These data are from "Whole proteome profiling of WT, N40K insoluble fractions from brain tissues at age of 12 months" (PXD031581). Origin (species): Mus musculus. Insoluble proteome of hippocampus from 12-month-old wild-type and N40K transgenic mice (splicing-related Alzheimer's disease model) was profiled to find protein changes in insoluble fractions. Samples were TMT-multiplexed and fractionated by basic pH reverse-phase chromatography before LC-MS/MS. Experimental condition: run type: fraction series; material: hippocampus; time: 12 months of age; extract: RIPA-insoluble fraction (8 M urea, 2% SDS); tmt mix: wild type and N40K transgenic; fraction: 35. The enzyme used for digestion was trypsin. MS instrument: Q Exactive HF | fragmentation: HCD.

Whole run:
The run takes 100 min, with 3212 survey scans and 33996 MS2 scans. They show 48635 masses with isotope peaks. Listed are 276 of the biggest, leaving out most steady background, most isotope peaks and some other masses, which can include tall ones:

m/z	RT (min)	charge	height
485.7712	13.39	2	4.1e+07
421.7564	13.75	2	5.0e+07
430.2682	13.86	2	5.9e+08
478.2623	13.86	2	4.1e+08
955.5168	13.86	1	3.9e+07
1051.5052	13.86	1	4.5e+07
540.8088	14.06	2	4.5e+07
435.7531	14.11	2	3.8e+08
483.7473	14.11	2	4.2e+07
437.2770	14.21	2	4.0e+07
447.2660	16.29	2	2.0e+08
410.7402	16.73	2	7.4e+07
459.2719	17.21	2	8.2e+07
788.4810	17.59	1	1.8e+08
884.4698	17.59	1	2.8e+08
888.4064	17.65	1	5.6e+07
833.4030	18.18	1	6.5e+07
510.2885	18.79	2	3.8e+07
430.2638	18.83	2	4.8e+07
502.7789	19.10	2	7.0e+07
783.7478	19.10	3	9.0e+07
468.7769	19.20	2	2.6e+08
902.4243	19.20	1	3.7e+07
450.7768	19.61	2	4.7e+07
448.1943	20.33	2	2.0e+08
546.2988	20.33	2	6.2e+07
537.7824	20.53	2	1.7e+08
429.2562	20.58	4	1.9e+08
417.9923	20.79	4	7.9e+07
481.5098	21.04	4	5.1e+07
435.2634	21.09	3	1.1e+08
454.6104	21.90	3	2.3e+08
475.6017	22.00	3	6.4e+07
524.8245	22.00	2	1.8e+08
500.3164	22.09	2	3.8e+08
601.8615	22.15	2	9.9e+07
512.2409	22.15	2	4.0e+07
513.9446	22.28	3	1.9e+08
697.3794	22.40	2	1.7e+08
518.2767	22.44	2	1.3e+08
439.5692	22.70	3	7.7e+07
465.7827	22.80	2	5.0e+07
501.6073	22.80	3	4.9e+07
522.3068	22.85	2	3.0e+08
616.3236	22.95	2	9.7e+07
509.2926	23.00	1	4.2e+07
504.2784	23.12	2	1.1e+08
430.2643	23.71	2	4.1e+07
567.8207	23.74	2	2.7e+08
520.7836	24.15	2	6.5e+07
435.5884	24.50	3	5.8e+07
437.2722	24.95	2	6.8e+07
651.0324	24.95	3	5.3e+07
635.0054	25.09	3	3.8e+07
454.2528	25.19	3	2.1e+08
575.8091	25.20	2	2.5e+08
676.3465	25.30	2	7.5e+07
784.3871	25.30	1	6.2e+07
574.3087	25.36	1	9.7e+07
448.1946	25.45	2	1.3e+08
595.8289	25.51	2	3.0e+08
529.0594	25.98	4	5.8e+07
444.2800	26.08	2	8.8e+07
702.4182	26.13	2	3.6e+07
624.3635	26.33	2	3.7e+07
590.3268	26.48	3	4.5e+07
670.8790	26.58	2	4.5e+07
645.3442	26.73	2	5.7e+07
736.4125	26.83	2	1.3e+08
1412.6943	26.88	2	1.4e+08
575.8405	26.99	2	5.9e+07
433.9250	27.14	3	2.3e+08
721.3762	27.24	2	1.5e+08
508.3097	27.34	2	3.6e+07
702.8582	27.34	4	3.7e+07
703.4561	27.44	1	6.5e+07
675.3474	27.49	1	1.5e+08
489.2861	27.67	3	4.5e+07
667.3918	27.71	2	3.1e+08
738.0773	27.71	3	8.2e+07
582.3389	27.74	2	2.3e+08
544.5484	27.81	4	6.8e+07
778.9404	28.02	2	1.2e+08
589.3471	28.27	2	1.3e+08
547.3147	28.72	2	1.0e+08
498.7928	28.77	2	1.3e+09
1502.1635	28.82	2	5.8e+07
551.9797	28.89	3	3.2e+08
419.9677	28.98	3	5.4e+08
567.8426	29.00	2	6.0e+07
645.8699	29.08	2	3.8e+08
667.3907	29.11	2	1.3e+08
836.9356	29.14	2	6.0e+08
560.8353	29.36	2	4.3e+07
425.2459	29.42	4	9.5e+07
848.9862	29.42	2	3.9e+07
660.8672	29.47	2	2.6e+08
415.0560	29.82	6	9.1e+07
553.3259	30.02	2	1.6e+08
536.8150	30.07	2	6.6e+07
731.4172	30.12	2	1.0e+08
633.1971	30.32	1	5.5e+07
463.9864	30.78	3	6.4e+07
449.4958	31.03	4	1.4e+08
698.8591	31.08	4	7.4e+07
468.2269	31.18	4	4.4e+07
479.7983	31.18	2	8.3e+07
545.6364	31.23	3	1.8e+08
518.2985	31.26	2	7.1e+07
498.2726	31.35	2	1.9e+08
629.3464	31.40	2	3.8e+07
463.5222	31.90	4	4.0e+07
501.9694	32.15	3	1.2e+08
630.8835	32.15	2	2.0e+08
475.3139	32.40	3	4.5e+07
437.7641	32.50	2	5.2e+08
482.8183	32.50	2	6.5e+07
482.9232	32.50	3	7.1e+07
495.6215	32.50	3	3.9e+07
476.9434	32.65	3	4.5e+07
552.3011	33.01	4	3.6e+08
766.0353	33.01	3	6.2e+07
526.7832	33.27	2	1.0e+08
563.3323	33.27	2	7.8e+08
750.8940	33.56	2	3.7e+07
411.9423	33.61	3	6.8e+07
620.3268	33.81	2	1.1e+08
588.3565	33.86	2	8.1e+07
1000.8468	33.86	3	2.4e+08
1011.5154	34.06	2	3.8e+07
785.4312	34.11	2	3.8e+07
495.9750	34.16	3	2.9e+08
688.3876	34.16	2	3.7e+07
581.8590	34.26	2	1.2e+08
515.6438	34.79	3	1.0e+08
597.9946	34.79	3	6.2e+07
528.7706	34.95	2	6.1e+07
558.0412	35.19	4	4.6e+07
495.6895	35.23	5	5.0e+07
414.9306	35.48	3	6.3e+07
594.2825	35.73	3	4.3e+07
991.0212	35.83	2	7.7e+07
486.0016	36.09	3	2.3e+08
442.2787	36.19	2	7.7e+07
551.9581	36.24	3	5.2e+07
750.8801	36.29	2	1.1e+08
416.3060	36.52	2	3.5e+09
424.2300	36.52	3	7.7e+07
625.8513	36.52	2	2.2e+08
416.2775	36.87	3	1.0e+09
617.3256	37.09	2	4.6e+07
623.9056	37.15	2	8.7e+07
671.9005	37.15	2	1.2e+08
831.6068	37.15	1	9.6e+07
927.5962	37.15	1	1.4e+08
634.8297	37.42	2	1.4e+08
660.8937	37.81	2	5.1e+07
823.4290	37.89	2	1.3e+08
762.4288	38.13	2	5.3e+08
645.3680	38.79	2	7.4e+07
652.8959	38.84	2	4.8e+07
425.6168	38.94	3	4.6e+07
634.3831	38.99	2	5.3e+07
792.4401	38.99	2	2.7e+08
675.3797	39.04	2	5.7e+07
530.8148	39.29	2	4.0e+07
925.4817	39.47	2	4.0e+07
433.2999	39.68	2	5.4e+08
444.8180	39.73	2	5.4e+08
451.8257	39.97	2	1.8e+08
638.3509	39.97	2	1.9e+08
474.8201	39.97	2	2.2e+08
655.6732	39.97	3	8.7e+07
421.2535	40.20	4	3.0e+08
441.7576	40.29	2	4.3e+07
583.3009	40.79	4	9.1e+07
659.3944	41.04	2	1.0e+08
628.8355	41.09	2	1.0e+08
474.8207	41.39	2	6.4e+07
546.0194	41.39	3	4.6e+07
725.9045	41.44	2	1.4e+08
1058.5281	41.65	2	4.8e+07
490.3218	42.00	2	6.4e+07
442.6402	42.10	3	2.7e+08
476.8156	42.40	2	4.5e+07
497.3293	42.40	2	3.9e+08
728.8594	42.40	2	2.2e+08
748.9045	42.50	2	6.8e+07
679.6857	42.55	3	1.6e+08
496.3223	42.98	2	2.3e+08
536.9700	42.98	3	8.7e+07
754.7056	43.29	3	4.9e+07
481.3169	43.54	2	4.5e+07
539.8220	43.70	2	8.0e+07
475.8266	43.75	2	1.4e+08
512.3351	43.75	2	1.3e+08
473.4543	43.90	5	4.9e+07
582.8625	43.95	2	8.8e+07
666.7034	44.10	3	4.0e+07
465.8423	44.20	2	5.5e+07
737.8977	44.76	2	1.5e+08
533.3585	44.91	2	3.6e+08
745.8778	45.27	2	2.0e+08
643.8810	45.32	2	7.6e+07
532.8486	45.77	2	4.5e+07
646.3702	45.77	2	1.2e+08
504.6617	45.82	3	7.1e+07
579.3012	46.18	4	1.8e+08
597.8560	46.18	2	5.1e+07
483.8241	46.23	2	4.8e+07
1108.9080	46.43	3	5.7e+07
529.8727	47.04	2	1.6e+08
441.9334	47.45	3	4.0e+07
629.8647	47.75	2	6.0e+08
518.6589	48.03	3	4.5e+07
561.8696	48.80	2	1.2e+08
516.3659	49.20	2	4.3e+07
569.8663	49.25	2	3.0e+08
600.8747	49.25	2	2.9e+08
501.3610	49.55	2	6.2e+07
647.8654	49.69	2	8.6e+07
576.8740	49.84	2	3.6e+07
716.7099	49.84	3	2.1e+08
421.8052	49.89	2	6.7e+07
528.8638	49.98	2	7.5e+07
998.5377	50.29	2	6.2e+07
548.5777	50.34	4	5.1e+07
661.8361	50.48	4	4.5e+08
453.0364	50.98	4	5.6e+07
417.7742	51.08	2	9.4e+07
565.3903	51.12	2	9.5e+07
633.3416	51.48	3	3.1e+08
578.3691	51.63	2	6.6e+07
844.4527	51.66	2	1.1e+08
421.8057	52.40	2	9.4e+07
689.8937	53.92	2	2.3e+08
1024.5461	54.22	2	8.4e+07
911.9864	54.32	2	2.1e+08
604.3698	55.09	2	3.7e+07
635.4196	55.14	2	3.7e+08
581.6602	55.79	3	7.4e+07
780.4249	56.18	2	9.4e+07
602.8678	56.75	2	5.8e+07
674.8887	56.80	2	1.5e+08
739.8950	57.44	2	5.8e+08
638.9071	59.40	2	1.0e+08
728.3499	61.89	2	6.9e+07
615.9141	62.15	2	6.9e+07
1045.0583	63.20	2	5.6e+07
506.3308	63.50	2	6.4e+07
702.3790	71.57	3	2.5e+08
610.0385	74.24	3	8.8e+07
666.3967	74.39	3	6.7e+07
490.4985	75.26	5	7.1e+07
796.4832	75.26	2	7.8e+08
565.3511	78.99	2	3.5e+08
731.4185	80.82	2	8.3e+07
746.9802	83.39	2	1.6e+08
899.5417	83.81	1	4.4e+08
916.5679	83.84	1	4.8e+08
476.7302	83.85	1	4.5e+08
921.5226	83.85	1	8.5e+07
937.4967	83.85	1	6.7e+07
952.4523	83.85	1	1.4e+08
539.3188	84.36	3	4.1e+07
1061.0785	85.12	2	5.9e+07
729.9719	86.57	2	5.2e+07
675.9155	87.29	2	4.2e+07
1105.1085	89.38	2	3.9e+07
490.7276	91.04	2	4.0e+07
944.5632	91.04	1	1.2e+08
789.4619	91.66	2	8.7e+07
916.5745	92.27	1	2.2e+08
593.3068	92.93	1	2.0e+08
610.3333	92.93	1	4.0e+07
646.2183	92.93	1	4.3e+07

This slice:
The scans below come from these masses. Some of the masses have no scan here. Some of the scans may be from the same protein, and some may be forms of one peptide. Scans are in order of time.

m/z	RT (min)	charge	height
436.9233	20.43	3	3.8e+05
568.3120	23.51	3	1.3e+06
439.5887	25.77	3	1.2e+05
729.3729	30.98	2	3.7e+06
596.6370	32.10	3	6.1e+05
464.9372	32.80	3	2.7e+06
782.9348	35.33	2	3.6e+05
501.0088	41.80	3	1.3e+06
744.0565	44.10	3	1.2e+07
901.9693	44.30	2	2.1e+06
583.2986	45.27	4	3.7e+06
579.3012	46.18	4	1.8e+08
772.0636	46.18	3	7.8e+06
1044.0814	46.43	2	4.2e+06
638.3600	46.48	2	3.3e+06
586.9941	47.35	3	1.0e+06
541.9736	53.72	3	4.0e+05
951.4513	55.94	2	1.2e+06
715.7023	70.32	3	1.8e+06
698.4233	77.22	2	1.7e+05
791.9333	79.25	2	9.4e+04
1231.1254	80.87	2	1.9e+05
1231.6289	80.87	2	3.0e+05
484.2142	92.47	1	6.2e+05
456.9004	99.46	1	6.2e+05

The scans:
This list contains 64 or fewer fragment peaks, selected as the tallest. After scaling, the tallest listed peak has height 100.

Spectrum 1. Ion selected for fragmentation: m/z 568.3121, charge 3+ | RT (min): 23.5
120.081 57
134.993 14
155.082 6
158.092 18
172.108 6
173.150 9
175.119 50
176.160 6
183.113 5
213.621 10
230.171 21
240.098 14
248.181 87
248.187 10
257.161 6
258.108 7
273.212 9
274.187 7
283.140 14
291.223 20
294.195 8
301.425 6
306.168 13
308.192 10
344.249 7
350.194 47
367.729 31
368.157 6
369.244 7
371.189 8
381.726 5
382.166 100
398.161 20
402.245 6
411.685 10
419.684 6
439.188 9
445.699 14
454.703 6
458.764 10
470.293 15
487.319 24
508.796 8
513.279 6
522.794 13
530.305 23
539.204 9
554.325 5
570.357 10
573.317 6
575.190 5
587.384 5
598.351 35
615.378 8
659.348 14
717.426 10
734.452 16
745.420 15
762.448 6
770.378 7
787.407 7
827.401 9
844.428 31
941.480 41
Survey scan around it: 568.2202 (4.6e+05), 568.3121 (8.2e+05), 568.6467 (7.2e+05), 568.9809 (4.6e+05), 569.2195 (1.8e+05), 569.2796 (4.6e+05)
ID: [+229.1629]-RTQFPGQEQQVR
Posterior probability: 0.99
Fragment annotation: y1 = 175.119, y2 = 274.187, y3 = 402.245, y4 = 530.305, y5 = 659.348, y6 = 787.407, y7 = 844.428, y8 = 941.480, b2 = 487.319, b3 = 615.378, b3(2+) = 308.192, b4 = 762.448, b4(2+) = 381.726, b6(2+) = 458.764, b7(2+) = 522.794, y1-NH3 = 158.092, y2-NH3 = 257.161, y4-NH3 = 513.279, y6-NH3 = 770.378, y7-NH3 = 827.401, b2-NH3 = 470.293, b3-NH3 = 598.351, b4-NH3 = 745.420, a3 = 587.384, a4 = 734.452, internal-PG = 155.082, internal-QE-H2O = 240.098, internal-QE = 258.108, internal-PGQ = 283.140, immonium F = 120.081, whole tag = 230.171

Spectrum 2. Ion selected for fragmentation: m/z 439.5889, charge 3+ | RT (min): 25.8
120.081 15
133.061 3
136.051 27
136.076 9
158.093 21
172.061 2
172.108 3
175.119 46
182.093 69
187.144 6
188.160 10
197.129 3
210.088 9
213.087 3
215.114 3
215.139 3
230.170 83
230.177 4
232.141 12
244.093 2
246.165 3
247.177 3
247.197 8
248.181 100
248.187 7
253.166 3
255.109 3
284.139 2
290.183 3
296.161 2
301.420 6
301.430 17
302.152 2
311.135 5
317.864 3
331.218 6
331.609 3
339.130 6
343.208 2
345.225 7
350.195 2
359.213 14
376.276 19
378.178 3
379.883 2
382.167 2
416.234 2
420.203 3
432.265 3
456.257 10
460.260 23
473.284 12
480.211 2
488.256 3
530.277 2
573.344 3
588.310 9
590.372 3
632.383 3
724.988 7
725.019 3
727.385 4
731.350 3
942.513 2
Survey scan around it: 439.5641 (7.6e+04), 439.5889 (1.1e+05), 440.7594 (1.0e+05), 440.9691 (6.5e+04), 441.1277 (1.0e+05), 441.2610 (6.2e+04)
ID: [+229.1629]-ETLRDQLGR
Posterior probability: 0.99
Fragment annotation: y1 = 175.119, y2 = 232.141, y3 = 345.225, y4 = 473.284, y5 = 588.310, b1 = 359.213, b2 = 460.260, b3 = 573.344, y1-NH3 = 158.093, y2-NH3 = 215.114, y4-NH3 = 456.257, y6-NH3 = 727.385, a1 = 331.218, a2 = 432.265, whole tag = 230.170

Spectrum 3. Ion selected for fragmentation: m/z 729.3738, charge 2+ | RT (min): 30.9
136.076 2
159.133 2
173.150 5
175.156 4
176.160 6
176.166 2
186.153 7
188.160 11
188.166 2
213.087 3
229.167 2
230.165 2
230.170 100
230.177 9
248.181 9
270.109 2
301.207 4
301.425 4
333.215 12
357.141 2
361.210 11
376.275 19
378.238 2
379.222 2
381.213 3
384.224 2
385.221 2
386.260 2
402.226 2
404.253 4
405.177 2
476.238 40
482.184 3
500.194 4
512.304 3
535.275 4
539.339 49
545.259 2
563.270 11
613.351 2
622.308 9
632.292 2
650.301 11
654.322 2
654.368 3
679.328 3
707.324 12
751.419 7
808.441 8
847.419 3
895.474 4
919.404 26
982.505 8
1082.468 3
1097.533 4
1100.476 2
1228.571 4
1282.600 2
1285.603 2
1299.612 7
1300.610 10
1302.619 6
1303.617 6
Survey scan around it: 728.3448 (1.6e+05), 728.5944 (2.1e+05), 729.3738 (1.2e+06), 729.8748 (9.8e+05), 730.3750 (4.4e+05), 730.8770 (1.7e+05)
ID: [+229.1629]-MDSSGPDYK[+229.1629]
Posterior probability: 0.99
Fragment annotation: y1 = 376.275, y2 = 539.339, y3 = 654.368, y4 = 751.419, y5 = 808.441, y6 = 895.474, y7 = 982.505, y8 = 1097.533, b1 = 361.210, b2 = 476.238, b3 = 563.270, b4 = 650.301, b5 = 707.324, b7 = 919.404, b8 = 1082.468, b3-H2O = 545.259, b4-H2O = 632.292, a1 = 333.215, a3 = 535.275, a4 = 622.308, a5 = 679.328, internal-PD = 213.087, internal-GPD = 270.109, internal-SGPD = 357.141, immonium Y = 136.076, whole tag = 230.170

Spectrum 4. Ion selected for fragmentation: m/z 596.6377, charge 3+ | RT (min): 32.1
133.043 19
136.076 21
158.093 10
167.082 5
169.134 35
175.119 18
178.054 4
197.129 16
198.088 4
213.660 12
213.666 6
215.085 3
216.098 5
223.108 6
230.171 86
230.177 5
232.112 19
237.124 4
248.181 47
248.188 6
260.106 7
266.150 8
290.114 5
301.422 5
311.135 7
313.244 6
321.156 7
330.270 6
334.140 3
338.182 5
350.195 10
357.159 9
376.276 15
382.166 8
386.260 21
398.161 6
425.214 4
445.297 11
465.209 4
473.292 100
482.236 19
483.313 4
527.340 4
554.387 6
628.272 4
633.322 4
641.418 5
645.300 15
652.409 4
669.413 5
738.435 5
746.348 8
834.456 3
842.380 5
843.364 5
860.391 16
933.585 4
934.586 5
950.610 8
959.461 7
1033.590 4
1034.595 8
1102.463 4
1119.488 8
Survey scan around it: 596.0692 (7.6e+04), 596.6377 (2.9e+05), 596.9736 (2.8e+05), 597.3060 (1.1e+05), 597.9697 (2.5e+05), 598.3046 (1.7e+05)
ID: DK[+229.1629]PVC[+57.0215]VNTYGSYR
Posterior probability: 0.99
Fragment annotation: y1 = 175.119, y2 = 338.182, y3 = 425.214, y4 = 482.236, y5 = 645.300, y6 = 746.348, y7 = 860.391, y8 = 959.461, y9 = 1119.488, b2 = 473.292, b4 = 669.413, y1-NH3 = 158.093, y2-NH3 = 321.156, y4-NH3 = 465.209, y5-NH3 = 628.272, y7-H2O = 842.380, y7-NH3 = 843.364, y9-NH3 = 1102.463, a2 = 445.297, a4 = 641.418, internal-PVC[+57.0215] = 357.159, internal-K[+229.1629]PV = 554.387, immonium C(cam) = 133.043, immonium Y = 136.076, whole tag = 230.171

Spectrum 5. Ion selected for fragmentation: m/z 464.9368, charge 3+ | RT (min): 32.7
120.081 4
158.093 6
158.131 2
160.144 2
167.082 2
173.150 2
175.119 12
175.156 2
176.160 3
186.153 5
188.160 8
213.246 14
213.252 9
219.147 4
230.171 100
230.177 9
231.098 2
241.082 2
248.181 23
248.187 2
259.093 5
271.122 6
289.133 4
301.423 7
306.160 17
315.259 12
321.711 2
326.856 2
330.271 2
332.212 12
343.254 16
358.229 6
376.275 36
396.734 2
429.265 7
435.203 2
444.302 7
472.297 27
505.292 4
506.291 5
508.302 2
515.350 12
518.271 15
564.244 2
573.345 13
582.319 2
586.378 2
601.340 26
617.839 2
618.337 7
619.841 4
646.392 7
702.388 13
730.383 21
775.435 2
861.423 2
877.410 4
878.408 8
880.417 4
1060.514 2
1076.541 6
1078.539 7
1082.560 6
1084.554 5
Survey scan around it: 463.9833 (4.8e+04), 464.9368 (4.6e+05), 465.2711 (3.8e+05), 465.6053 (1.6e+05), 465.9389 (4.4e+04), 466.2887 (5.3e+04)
ID: [+229.1629]-LEEEMRK[+229.1629]
Posterior probability: 0.80
Alternative assignments: [+229.1629]-IEEEMRK[+229.1629] (0.15)
Leucine and isoleucine cannot be told apart here.
Fragment annotation for the first candidate: y1 = 376.275, y3(2+) = 332.212, y4(2+) = 396.734, b1 = 343.254, b2 = 472.297, b3 = 601.340, b4 = 730.383, b5 = 861.423, y2-NH3 = 515.350, y3-NH3 = 646.392, y4-NH3 = 775.435, a1 = 315.259, a2 = 444.302, a3 = 573.345, a4 = 702.388, whole tag = 230.171

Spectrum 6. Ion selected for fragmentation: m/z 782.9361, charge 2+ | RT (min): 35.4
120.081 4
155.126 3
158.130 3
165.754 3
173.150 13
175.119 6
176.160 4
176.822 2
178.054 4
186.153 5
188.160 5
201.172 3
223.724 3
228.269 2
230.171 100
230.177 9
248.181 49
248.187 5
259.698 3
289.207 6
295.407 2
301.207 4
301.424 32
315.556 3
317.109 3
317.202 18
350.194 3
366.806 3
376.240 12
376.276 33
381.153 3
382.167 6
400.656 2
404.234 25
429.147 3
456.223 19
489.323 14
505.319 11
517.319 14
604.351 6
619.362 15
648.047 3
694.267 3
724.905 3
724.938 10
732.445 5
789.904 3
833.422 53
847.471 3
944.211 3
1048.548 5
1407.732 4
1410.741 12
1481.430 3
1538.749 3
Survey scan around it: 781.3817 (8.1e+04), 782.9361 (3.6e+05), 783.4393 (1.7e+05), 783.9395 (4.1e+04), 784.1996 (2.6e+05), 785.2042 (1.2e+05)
ID: [+229.1629]-SSLSNDINEK[+229.1629]
Posterior probability: 0.99
Fragment annotation: y1 = 376.276, y2 = 505.319, y3 = 619.362, y4 = 732.445, y5 = 847.471, y7 = 1048.548, b1 = 317.202, b2 = 404.234, b3 = 517.319, b4 = 604.351, b6 = 833.422, a1 = 289.207, a2 = 376.240, a3 = 489.323, internal-SND = 317.109, whole tag = 230.171

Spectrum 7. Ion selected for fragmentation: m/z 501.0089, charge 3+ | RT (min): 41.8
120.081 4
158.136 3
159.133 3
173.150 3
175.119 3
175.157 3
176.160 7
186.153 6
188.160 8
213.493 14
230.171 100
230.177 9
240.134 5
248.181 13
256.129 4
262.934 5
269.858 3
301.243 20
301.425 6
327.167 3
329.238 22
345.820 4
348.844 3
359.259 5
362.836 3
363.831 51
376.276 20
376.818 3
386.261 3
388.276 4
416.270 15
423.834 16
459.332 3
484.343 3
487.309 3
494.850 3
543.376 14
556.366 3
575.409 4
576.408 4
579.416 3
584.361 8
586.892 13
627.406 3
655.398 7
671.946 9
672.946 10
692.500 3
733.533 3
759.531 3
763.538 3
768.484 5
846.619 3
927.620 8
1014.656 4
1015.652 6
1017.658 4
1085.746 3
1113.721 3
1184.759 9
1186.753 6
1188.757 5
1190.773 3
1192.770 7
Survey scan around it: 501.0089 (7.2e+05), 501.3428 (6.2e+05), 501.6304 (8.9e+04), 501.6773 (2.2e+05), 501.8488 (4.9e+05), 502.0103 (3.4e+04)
ID: [+229.1629]-VSPAALK[+229.1629]K[+229.1629]
Posterior probability: 0.99
Fragment annotation: y1 = 376.276, y2 = 733.533, y3 = 846.619, y4(2+) = 459.332, y5(2+) = 494.850, y6 = 1085.746, y6(2+) = 543.376, y7(2+) = 586.892, b1 = 329.238, b2 = 416.270, b4 = 584.361, b5 = 655.398, b6 = 768.484, a1 = 301.243, a2 = 388.276, a4 = 556.366, a5 = 627.406, internal-PAA = 240.134, internal-SPA = 256.129, internal-SPAA = 327.167, whole tag = 230.171

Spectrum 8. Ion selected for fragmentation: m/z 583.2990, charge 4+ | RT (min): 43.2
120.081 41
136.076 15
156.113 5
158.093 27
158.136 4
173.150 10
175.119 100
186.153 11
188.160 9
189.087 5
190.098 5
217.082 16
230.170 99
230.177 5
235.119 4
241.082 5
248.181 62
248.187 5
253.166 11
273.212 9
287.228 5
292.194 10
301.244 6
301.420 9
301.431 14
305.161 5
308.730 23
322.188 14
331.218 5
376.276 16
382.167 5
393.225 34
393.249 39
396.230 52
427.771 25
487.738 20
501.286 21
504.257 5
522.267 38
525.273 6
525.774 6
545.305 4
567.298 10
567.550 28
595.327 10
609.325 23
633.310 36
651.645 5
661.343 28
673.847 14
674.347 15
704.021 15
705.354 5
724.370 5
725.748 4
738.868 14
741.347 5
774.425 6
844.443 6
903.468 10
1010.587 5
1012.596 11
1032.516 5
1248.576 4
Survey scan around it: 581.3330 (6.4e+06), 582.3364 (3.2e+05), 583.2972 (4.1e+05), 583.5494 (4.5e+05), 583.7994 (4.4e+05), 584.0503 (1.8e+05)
ID: [+229.1629]-M[+15.9949]K[+229.1629]DTDSEEEIREAFR
Posterior probability: 0.99
Fragment annotation: y1 = 175.119, y2 = 322.188, y3 = 393.225, y4 = 522.267, y6(2+) = 396.230, y8(2+) = 525.273, y10(2+) = 633.310, y12(2+) = 741.347, y1-NH3 = 158.093, y2-NH3 = 305.161, y4-H2O = 504.257, y5-NH3 = 661.343, y6-NH3 = 774.425, y7-NH3 = 903.468, y8-NH3 = 1032.516, y10-NH3 = 1248.576, precursor-CH4SO(4+) = 567.298, immonium F = 120.081, whole tag = 230.170, y8(2+) M+1 = 525.774

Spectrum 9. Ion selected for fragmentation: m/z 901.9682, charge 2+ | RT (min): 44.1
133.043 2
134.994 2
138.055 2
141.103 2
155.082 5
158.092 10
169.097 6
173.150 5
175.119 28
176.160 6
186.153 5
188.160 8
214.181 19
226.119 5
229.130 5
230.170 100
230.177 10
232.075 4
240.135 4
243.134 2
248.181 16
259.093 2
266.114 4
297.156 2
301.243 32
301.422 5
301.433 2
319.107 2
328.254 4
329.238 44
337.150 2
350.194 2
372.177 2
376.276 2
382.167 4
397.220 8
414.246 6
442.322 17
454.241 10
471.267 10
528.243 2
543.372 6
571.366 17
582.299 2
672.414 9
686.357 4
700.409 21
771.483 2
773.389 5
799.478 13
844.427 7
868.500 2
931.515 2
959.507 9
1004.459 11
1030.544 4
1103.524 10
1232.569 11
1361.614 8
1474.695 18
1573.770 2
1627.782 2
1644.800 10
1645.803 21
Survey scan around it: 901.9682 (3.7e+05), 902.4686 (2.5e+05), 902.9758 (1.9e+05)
ID: [+229.1629]-VLEEVC[+57.0215]ASSQGPAAR
Posterior probability: 0.99
Fragment annotation: y1 = 175.119, y4 = 414.246, y5 = 471.267, y7 = 686.357, y8 = 773.389, y9 = 844.427, y10 = 1004.459, y11 = 1103.524, y12 = 1232.569, y13 = 1361.614, y14 = 1474.695, b1 = 329.238, b2 = 442.322, b3 = 571.366, b4 = 700.409, b5 = 799.478, b6 = 959.507, b7 = 1030.544, y1-NH3 = 158.092, y2-NH3 = 229.130, y4-NH3 = 397.220, y5-NH3 = 454.241, y6-NH3 = 582.299, a1 = 301.243, a3 = 543.372, a4 = 672.414, a5 = 771.483, a6 = 931.515, internal-PA-CO = 141.103, internal-GP = 155.082, internal-PA = 169.097, internal-GPA = 226.119, internal-C[+57.0215]A = 232.075, internal-PAA = 240.135, internal-LE = 243.134, internal-EE = 259.093, internal-GPAA = 297.156, internal-C[+57.0215]AS = 319.107, internal-LEE = 372.177, immonium C(cam) = 133.043, whole tag = 230.170

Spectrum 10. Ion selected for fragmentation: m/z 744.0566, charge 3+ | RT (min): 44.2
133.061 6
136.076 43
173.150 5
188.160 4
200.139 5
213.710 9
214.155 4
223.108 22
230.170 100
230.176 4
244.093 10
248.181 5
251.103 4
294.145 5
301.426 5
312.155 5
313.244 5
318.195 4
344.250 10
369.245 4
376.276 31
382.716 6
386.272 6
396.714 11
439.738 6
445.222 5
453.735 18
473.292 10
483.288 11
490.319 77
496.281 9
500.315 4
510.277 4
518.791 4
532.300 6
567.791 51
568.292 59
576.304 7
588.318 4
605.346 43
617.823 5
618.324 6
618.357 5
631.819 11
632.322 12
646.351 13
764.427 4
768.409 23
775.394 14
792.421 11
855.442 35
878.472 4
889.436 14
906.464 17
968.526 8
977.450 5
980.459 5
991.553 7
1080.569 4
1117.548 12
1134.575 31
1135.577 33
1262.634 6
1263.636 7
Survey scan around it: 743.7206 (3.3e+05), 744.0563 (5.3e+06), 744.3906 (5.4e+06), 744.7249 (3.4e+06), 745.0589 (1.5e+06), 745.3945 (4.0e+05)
ID: [+229.1629]-RNYENLDQLSYDNK[+229.1629]
Posterior probability: 0.99
Fragment annotation: y1 = 376.276, y2 = 490.319, y3 = 605.346, y4 = 768.409, y5 = 855.442, y6 = 968.526, b1 = 386.272, b2 = 500.315, b4 = 792.421, b4(2+) = 396.714, b5 = 906.464, b5(2+) = 453.735, b6(2+) = 510.277, b7 = 1134.575, b7(2+) = 567.791, b8 = 1262.634, b8(2+) = 631.819, y2-NH3 = 473.292, y3-NH3 = 588.318, b2-NH3 = 483.288, b3-NH3 = 646.351, b4-NH3 = 775.394, b5-NH3 = 889.436, b5-NH3(2+) = 445.222, b7-NH3 = 1117.548, a4 = 764.427, a5 = 878.472, internal-SY-CO = 223.108, internal-EN = 244.093, internal-SY = 251.103, immonium Y = 136.076, whole tag = 230.170, b7(2+) M+1 = 568.292, b8(2+) M+1 = 632.322, b7 M+1 = 1135.577, b8 M+1 = 1263.636

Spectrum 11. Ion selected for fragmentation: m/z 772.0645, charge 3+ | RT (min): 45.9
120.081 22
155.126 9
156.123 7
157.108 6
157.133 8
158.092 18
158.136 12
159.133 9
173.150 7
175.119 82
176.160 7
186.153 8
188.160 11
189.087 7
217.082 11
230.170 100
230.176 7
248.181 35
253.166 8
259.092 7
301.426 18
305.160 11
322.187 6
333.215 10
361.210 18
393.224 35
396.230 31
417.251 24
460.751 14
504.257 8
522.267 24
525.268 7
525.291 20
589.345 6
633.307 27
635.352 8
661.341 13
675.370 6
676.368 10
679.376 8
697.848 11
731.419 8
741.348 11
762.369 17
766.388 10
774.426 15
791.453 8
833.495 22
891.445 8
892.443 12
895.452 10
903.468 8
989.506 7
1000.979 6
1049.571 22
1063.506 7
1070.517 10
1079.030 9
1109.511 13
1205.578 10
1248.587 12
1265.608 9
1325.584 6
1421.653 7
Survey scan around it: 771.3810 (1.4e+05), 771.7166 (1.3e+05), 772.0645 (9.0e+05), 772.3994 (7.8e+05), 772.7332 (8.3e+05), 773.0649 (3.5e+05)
Relative to scan 8, this peptide measures about 16.00 Da lighter. Recurring here: that scan's y1, y2, y3, y4, y6(2+), y8(2+), y10(2+) and y12(2+).
ID: [+229.1629]-MK[+229.1629]DTDSEEEIREAFR
Posterior probability: 0.99
Fragment annotation: y1 = 175.119, y2 = 322.187, y3 = 393.224, y4 = 522.267, y6 = 791.453, y6(2+) = 396.230, y7(2+) = 460.751, y8(2+) = 525.268, y10 = 1265.608, y10(2+) = 633.307, y12(2+) = 741.348, b1 = 361.210, b3 = 833.495, b3(2+) = 417.251, b5 = 1049.571, b5(2+) = 525.291, b8(2+) = 697.848, b9(2+) = 762.369, y1-H2O = 157.108, y1-NH3 = 158.092, y2-NH3 = 305.160, y4-H2O = 504.257, y5-NH3 = 661.341, y6-NH3 = 774.426, y7-NH3 = 903.468, y10-NH3 = 1248.587, a1 = 333.215, precursor-NH3(3+) = 766.388, internal-DT-CO = 189.087, internal-DT = 217.082, internal-EE = 259.092, immonium F = 120.081, whole tag = 230.170

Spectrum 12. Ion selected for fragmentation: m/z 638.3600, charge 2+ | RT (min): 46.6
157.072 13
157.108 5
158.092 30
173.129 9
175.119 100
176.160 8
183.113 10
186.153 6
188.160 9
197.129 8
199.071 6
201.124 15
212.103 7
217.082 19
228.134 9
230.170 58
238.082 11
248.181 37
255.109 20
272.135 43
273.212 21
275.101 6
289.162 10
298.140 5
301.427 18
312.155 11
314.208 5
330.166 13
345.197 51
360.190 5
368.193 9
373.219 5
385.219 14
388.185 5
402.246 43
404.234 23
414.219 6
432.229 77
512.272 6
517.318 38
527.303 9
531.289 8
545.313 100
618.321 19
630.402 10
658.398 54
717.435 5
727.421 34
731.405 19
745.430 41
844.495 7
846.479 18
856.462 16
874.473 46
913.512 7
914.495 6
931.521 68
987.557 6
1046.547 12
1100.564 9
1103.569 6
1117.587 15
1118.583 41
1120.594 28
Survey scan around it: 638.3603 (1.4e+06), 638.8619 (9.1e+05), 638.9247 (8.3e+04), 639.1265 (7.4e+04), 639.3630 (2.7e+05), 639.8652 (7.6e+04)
ID: [+229.1629]-DSIISEINR
Posterior probability: 0.99
Fragment annotation: y1 = 175.119, y2 = 289.162, y3 = 402.246, y4 = 531.289, y5 = 618.321, y6 = 731.405, y7 = 844.495, y8 = 931.521, b1 = 345.197, b2 = 432.229, b3 = 545.313, b4 = 658.398, b5 = 745.430, b6 = 874.473, b7 = 987.557, y1-H2O = 157.108, y1-NH3 = 158.092, y2-NH3 = 272.135, y3-NH3 = 385.219, y8-H2O = 913.512, y8-NH3 = 914.495, b2-H2O = 414.219, b3-H2O = 527.303, b5-H2O = 727.421, b6-H2O = 856.462, a2 = 404.234, a3 = 517.318, a4 = 630.402, a5 = 717.435, a6 = 846.479, internal-SI-CO = 173.129, internal-SI-H2O = 183.113, internal-SE-H2O = 199.071, internal-SI = 201.124, internal-SE = 217.082, internal-IN = 228.134, internal-ISE-H2O = 312.155, internal-SII = 314.208, internal-ISE = 330.166, whole tag = 230.170

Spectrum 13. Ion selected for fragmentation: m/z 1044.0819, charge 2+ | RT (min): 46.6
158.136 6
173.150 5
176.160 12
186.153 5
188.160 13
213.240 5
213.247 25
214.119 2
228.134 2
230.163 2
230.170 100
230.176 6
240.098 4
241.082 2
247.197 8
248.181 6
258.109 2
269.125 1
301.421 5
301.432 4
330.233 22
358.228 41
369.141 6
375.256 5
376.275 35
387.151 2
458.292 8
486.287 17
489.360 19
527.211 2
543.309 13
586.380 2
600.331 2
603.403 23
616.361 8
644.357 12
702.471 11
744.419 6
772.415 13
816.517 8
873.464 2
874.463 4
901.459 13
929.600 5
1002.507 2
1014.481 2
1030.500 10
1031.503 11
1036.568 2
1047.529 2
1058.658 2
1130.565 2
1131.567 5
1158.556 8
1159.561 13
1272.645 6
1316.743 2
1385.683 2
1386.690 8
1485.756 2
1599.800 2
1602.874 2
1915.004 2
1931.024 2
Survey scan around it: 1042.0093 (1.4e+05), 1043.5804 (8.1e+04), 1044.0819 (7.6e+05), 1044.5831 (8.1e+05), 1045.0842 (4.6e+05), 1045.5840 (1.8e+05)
ID: [+229.1629]-QQGTQEEQLNVNLK[+229.1629]
Posterior probability: 0.99
Fragment annotation: y1 = 376.275, y2 = 489.360, y3 = 603.403, y4 = 702.471, y5 = 816.517, y6 = 929.600, b1 = 358.228, b2 = 486.287, b3 = 543.309, b4 = 644.357, b5 = 772.415, b6 = 901.459, b7 = 1030.500, b8 = 1158.556, b10 = 1385.683, y3-NH3 = 586.380, a1 = 330.233, a2 = 458.292, a4 = 616.361, a5 = 744.419, a6 = 873.464, a7 = 1002.507, a8 = 1130.565, internal-NV = 214.119, internal-LN = 228.134, internal-QE-H2O = 240.098, internal-QE = 258.109, internal-QEE-H2O = 369.141, internal-QEE = 387.151, whole tag = 230.170, b7 M+1 = 1031.503

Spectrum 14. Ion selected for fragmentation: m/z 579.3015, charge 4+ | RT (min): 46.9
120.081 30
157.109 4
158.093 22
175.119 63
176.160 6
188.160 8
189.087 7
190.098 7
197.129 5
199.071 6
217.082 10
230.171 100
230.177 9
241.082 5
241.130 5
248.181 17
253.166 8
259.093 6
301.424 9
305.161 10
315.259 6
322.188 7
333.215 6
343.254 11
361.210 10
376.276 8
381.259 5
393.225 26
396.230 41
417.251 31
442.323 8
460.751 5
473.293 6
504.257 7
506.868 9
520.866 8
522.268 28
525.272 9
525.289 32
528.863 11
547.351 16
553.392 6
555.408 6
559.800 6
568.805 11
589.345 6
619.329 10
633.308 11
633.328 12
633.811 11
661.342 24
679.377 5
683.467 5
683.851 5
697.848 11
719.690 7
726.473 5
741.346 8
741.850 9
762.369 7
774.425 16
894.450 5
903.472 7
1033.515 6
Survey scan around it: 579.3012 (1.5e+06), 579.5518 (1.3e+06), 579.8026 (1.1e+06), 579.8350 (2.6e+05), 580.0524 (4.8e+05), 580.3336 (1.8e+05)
The same neutral mass as scan 11, at another charge. Recurring here: scan 11's y2, y3, y4, y6(2+), y7(2+), y8(2+), y10(2+) and y12(2+).
ID: [+229.1629]-MK[+229.1629]DTDSEEEIREAFR
Posterior probability: 0.99
Fragment annotation: y1 = 175.119, y2 = 322.188, y3 = 393.225, y4 = 522.268, y6(2+) = 396.230, y7(2+) = 460.751, y8(2+) = 525.272, y10(2+) = 633.308, y12(2+) = 741.346, b1 = 361.210, b3(2+) = 417.251, b5(2+) = 525.289, b6(2+) = 568.805, b7(2+) = 633.328, b8(2+) = 697.848, b9(2+) = 762.369, y1-H2O = 157.109, y1-NH3 = 158.093, y2-NH3 = 305.161, y4-H2O = 504.257, y5-NH3 = 661.342, y6-NH3 = 774.425, y7-NH3 = 903.472, b6-H2O(2+) = 559.800, a1 = 333.215, internal-DT-CO = 189.087, internal-DT-H2O = 199.071, internal-DT = 217.082, internal-EE-H2O = 241.082, internal-EE = 259.093, internal-K[+229.1629]D = 473.293, immonium F = 120.081, whole tag = 230.171, y10(2+) M+1 = 633.811, y12(2+) M+1 = 741.850

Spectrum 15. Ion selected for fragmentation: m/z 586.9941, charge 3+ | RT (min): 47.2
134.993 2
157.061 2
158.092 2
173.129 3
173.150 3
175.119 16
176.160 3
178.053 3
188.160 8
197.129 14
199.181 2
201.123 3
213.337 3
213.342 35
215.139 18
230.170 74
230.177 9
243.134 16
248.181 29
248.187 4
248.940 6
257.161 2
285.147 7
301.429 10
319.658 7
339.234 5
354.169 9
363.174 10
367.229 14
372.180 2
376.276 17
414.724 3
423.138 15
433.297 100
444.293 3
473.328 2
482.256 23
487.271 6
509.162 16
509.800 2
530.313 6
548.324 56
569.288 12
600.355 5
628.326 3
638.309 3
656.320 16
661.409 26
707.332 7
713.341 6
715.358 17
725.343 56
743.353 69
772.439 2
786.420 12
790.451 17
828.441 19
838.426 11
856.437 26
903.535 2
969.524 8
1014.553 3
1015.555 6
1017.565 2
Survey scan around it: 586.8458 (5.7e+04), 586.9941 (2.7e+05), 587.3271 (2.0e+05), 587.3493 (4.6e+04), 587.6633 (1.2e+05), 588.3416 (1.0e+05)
ID: [+229.1629]-HDSSSILELDGK[+229.1629]
Posterior probability: 0.99
Fragment annotation: y1 = 376.276, y2 = 433.297, y3 = 548.324, y4 = 661.409, y5 = 790.451, y6 = 903.535, b1 = 367.229, b2 = 482.256, b3 = 569.288, b3(2+) = 285.147, b4 = 656.320, b5 = 743.353, b5(2+) = 372.180, b6 = 856.437, b7 = 969.524, y3-H2O = 530.313, y5-H2O = 772.439, b4-H2O = 638.309, b4-H2O(2+) = 319.658, b5-H2O = 725.343, b5-H2O(2+) = 363.174, b6-H2O = 838.426, a1 = 339.234, a4 = 628.326, a5 = 715.358, a6 = 828.441, internal-SI-CO = 173.129, internal-SI = 201.123, internal-LE-CO = 215.139, internal-LE = 243.134, whole tag = 230.170

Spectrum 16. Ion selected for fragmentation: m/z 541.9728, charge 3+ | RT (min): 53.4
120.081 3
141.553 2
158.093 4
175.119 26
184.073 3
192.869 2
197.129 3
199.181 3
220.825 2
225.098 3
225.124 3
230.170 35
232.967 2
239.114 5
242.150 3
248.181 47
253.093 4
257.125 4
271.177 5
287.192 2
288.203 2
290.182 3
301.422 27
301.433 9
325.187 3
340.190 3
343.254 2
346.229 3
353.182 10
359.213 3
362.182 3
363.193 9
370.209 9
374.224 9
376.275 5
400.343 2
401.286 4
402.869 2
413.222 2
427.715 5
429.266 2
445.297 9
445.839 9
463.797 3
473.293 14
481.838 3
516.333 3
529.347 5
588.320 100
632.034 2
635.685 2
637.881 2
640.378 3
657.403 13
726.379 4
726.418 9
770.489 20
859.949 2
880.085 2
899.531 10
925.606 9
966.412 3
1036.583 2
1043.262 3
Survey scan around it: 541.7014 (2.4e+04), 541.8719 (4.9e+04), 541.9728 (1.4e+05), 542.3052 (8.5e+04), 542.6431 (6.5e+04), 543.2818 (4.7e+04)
ID: [+229.1629]-GSVDHELQQIIR
Posterior probability: 0.99
Fragment annotation: y1 = 175.119, y2 = 288.203, y3 = 401.286, y4 = 529.347, y5 = 657.403, y6 = 770.489, y7 = 899.531, y8 = 1036.583, b1 = 287.192, b2 = 374.224, b3 = 473.293, b4 = 588.320, b5(2+) = 363.193, b6(2+) = 427.715, y1-NH3 = 158.093, y2-NH3 = 271.177, y5-NH3 = 640.378, a2 = 346.229, a3 = 445.297, internal-DH-CO = 225.098, internal-LQ = 242.150, internal-DH = 253.093, internal-QQ = 257.125, internal-LQQ = 370.209, whole tag = 230.170

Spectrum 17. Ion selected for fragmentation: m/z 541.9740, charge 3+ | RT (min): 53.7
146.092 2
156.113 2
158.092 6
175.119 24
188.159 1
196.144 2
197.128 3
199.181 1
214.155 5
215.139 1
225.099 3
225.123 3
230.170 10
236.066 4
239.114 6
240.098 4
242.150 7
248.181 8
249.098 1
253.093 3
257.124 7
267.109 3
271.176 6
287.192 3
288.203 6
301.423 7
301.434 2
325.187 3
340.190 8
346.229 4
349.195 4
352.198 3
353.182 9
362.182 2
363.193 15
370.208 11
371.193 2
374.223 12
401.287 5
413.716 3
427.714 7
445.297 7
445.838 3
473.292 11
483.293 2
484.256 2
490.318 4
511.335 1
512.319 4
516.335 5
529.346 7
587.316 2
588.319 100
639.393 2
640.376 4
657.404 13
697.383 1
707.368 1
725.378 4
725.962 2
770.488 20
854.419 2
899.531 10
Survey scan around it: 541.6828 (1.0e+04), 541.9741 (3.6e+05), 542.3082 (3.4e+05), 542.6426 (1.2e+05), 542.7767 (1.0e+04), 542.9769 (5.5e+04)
Same precursor as scan 16 and at about the same time. The peaks in common include that scan's b6(2+), y1, y2, y3, y4, y5, y6 and y7.
ID: [+229.1629]-GSVDHELQQIIR
Posterior probability: 0.99
Fragment annotation: y1 = 175.119, y2 = 288.203, y3 = 401.287, y4 = 529.346, y5 = 657.404, y6 = 770.488, y7 = 899.531, b1 = 287.192, b2 = 374.223, b3 = 473.292, b4 = 588.319, b5 = 725.378, b5(2+) = 363.193, b6 = 854.419, b6(2+) = 427.714, b7(2+) = 484.256, y1-NH3 = 158.092, y2-NH3 = 271.176, y4-H2O = 511.335, y4-NH3 = 512.319, y5-NH3 = 640.376, b5-H2O = 707.368, a2 = 346.229, a3 = 445.297, a5 = 697.383, internal-LQ-CO = 214.155, internal-DH-CO = 225.099, internal-HE-CO = 239.114, internal-LQ = 242.150, internal-HE-H2O = 249.098, internal-DH = 253.093, internal-QQ = 257.124, internal-HE = 267.109, internal-ELQ-H2O = 353.182, internal-LQQ = 370.208, internal-ELQ = 371.193, internal-LQQI = 483.293, whole tag = 230.170

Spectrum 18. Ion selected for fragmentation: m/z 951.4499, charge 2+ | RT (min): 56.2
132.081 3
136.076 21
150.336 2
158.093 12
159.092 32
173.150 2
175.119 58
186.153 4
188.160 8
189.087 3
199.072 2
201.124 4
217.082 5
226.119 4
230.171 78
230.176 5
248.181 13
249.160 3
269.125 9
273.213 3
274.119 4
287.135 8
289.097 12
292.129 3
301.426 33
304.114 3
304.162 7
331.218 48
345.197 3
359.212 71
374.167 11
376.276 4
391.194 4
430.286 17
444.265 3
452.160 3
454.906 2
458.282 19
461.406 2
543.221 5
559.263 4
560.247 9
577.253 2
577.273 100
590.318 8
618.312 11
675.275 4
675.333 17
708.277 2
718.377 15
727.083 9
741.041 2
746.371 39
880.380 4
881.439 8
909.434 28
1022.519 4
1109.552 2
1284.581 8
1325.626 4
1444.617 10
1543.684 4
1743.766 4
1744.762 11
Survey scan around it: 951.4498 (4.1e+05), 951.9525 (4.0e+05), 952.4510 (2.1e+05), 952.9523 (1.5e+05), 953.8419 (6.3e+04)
ID: [+229.1629]-EVC[+57.0215]GAYLSTDWSER
Posterior probability: 0.99
Fragment annotation: y1 = 175.119, y2 = 304.162, y3 = 391.194, y4 = 577.273, y7 = 880.380, y11 = 1284.581, y12 = 1444.617, y13 = 1543.684, b1 = 359.212, b2 = 458.282, b3 = 618.312, b4 = 675.333, b5 = 746.371, b6 = 909.434, b7 = 1022.519, b8 = 1109.552, b10 = 1325.626, y1-NH3 = 158.093, y2-NH3 = 287.135, y3-NH3 = 374.167, y4-H2O = 559.263, y4-NH3 = 560.247, y5-NH3 = 675.275, a1 = 331.218, a2 = 430.286, a3 = 590.318, a5 = 718.377, a6 = 881.439, internal-ST = 189.087, internal-TD-H2O = 199.072, internal-LS = 201.124, internal-TD = 217.082, internal-WS = 274.119, internal-C[+57.0215]GA = 289.097, internal-GAY = 292.129, internal-STD = 304.114, internal-C[+57.0215]GAY = 452.160, immonium Y = 136.076, immonium W = 159.092, whole tag = 230.171

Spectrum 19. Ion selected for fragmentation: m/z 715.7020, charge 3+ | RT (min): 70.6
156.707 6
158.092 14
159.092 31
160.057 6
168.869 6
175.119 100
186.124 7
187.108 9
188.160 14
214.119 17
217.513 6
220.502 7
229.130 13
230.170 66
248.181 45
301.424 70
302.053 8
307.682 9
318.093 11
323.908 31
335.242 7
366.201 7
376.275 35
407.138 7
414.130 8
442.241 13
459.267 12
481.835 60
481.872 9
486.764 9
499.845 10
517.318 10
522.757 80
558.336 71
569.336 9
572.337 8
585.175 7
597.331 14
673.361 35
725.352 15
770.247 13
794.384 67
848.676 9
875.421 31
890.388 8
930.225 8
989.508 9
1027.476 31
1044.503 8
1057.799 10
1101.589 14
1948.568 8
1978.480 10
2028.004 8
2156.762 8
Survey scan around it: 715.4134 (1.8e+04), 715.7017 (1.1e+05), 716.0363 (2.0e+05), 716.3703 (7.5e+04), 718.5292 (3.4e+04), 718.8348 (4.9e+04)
ID: [+229.1629]-NNRWEDILSDDVNVAR
Posterior probability: 0.90
Fragment annotation: y1 = 175.119, y4 = 459.267, y5 = 558.336, y6 = 673.361, y8 = 875.421, y10 = 1101.589, b3(2+) = 307.682, b6 = 1044.503, b6(2+) = 522.757, b11(2+) = 794.384, y1-NH3 = 158.092, y2-NH3 = 229.130, y4-NH3 = 442.241, b3-NH3 = 597.331, b6-NH3 = 1027.476, internal-VN-CO = 186.124, internal-VN = 214.119, internal-SDD = 318.093, immonium W = 159.092, whole tag = 230.170

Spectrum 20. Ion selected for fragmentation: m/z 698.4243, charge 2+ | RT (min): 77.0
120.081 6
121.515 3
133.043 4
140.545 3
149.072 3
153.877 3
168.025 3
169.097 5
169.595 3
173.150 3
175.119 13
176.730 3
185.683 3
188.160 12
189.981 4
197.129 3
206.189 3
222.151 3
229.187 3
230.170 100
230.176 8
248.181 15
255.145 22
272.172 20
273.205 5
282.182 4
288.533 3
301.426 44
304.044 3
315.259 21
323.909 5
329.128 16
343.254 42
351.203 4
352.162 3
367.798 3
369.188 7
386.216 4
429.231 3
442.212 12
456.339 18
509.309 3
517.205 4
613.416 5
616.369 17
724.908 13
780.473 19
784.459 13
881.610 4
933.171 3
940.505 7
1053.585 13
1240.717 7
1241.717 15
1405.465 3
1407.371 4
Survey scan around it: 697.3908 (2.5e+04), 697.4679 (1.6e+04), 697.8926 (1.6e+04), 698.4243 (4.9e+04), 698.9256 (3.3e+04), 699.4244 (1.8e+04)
ID: [+229.1629]-LIC[+57.0215]PAILNPR
Posterior probability: 0.99
Fragment annotation: y1 = 175.119, y2 = 272.172, y3 = 386.216, y7 = 780.473, y8 = 940.505, y9 = 1053.585, b1 = 343.254, b2 = 456.339, b3 = 616.369, b5 = 784.459, y2-NH3 = 255.145, y3-NH3 = 369.188, a1 = 315.259, internal-PAI = 282.182, internal-C[+57.0215]PA = 329.128, internal-IC[+57.0215]PA = 442.212, internal-PAILN = 509.309, immonium C(cam) = 133.043, whole tag = 230.170

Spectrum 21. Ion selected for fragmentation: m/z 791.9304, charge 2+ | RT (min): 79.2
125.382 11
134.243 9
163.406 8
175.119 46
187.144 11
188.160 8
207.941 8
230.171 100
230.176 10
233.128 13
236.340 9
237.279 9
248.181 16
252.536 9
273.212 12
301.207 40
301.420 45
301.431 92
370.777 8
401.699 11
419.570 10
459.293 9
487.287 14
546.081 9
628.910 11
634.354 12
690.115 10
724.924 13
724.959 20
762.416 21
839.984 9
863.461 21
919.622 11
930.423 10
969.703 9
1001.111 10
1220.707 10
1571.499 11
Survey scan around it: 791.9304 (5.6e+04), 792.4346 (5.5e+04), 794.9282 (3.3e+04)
ID: [+229.1629]-AWFQTPYATIR
Posterior probability: 0.80
Fragment annotation: y1 = 175.119, b1 = 301.207, b2 = 487.287, b3 = 634.354, b4 = 762.416, b5 = 863.461, a1 = 273.212, a2 = 459.293, whole tag = 230.171

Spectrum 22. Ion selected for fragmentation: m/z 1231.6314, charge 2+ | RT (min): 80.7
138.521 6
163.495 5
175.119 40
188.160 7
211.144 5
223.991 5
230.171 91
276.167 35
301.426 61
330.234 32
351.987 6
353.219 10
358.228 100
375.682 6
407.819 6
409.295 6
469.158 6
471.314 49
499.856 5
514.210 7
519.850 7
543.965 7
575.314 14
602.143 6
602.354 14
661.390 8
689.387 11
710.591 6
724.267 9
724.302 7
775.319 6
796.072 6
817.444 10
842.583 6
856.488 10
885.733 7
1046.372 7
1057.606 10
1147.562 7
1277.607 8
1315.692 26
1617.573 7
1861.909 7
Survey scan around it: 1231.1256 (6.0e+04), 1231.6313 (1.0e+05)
ID: [+229.1629]-QLMSQSQDEELSPLAAVETR via the M+1 peak
Posterior probability: 0.99
Fragment annotation: y1 = 175.119, y2 = 276.167, y5 = 575.314, y8 = 856.488, b1 = 358.228, b2 = 471.314, b3 = 602.354, b4 = 689.387, b5 = 817.444, b8 = 1147.562, a1 = 330.234, a4 = 661.390, internal-PL = 211.144, internal-PLAA = 353.219, whole tag = 230.171

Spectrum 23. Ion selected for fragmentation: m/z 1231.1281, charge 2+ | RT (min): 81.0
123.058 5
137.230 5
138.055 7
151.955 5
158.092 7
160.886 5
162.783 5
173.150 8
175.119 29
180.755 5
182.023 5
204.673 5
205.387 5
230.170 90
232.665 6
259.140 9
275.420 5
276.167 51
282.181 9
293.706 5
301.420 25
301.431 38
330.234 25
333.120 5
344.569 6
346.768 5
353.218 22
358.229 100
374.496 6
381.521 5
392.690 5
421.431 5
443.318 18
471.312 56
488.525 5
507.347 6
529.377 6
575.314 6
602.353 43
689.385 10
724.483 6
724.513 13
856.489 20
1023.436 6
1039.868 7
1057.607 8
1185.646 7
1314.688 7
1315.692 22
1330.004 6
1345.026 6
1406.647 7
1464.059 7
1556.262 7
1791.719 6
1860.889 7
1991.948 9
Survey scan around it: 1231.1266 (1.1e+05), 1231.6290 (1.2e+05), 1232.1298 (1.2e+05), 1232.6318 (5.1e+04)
ID: [+229.1629]-QLMSQSQDEELSPLAAVETR
Posterior probability: 0.99
Fragment annotation: y1 = 175.119, y2 = 276.167, y5 = 575.314, y8 = 856.489, y11 = 1185.646, y12 = 1314.688, b1 = 358.229, b2 = 471.312, b3 = 602.353, b4 = 689.385, y1-NH3 = 158.092, y2-NH3 = 259.140, a1 = 330.234, a2 = 443.318, internal-PLA = 282.181, internal-PLAA = 353.218, whole tag = 230.170

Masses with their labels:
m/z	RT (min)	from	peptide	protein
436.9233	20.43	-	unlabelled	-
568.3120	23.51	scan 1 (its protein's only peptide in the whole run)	[+229.1629]-RTQFPGQEQQVR	Tmub1 (rests on one peptide)
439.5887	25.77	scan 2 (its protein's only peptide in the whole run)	[+229.1629]-ETLRDQLGR	Lyst (rests on one peptide)
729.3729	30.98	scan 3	[+229.1629]-MDSSGPDYK[+229.1629]	Magi2
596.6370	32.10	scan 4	DK[+229.1629]PVC[+57.0215]VNTYGSYR	Crtac1
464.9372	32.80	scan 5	[+229.1629]-LEEEMRK[+229.1629] (I or L uncertain)	Ddx46 (or a close relative)
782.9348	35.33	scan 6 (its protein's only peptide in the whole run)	[+229.1629]-SSLSNDINEK[+229.1629]	Uaca (rests on one peptide)
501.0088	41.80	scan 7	[+229.1629]-VSPAALK[+229.1629]K[+229.1629]	Pycr2
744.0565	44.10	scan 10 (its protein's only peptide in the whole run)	[+229.1629]-RNYENLDQLSYDNK[+229.1629]	Grin1 (rests on one peptide)
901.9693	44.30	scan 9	[+229.1629]-VLEEVC[+57.0215]ASSQGPAAR	Rrp12
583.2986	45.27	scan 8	[+229.1629]-M[+15.9949]K[+229.1629]DTDSEEEIREAFR	Calm1 (or a close relative)
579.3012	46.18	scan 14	[+229.1629]-MK[+229.1629]DTDSEEEIREAFR	Calm1 (or a close relative)
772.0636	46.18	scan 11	[+229.1629]-MK[+229.1629]DTDSEEEIREAFR	Calm1 (or a close relative)
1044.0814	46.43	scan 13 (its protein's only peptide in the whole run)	[+229.1629]-QQGTQEEQLNVNLK[+229.1629]	Bcam (rests on one peptide)
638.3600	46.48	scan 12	[+229.1629]-DSIISEINR	Emilin1
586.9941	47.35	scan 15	[+229.1629]-HDSSSILELDGK[+229.1629]	Pitpnm2
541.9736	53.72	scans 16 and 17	[+229.1629]-GSVDHELQQIIR	Magi2
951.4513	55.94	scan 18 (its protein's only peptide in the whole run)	[+229.1629]-EVC[+57.0215]GAYLSTDWSER	Tbc1d24 (rests on one peptide)
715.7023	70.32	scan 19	[+229.1629]-NNRWEDILSDDVNVAR	Crtac1
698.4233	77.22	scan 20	[+229.1629]-LIC[+57.0215]PAILNPR	Rasa1
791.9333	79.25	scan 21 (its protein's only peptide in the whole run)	[+229.1629]-AWFQTPYATIR (uncertain)	Cdyl2, if the peptide is right (rests on one peptide)
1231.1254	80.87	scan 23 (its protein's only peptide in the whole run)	[+229.1629]-QLMSQSQDEELSPLAAVETR	Cep97 (rests on one peptide)
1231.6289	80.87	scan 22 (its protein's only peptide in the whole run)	[+229.1629]-QLMSQSQDEELSPLAAVETR via the M+1 peak	Cep97 (rests on one peptide)
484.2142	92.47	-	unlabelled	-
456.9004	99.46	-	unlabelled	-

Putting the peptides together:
- Scans 3, 16 and 17: 2 peptides of Membrane-associated guanylate kinase, WW and PDZ domain-containing protein 2 (Magi2, Q9WVQ1). These scans cover residues 119-130 and 766-774 of its 1275 residues.
- Scans 4 and 19: 2 peptides of Cartilage acidic protein 1 (Crtac1, Q8R555). These scans cover residues 155-170 and 574-586 of its 646 residues.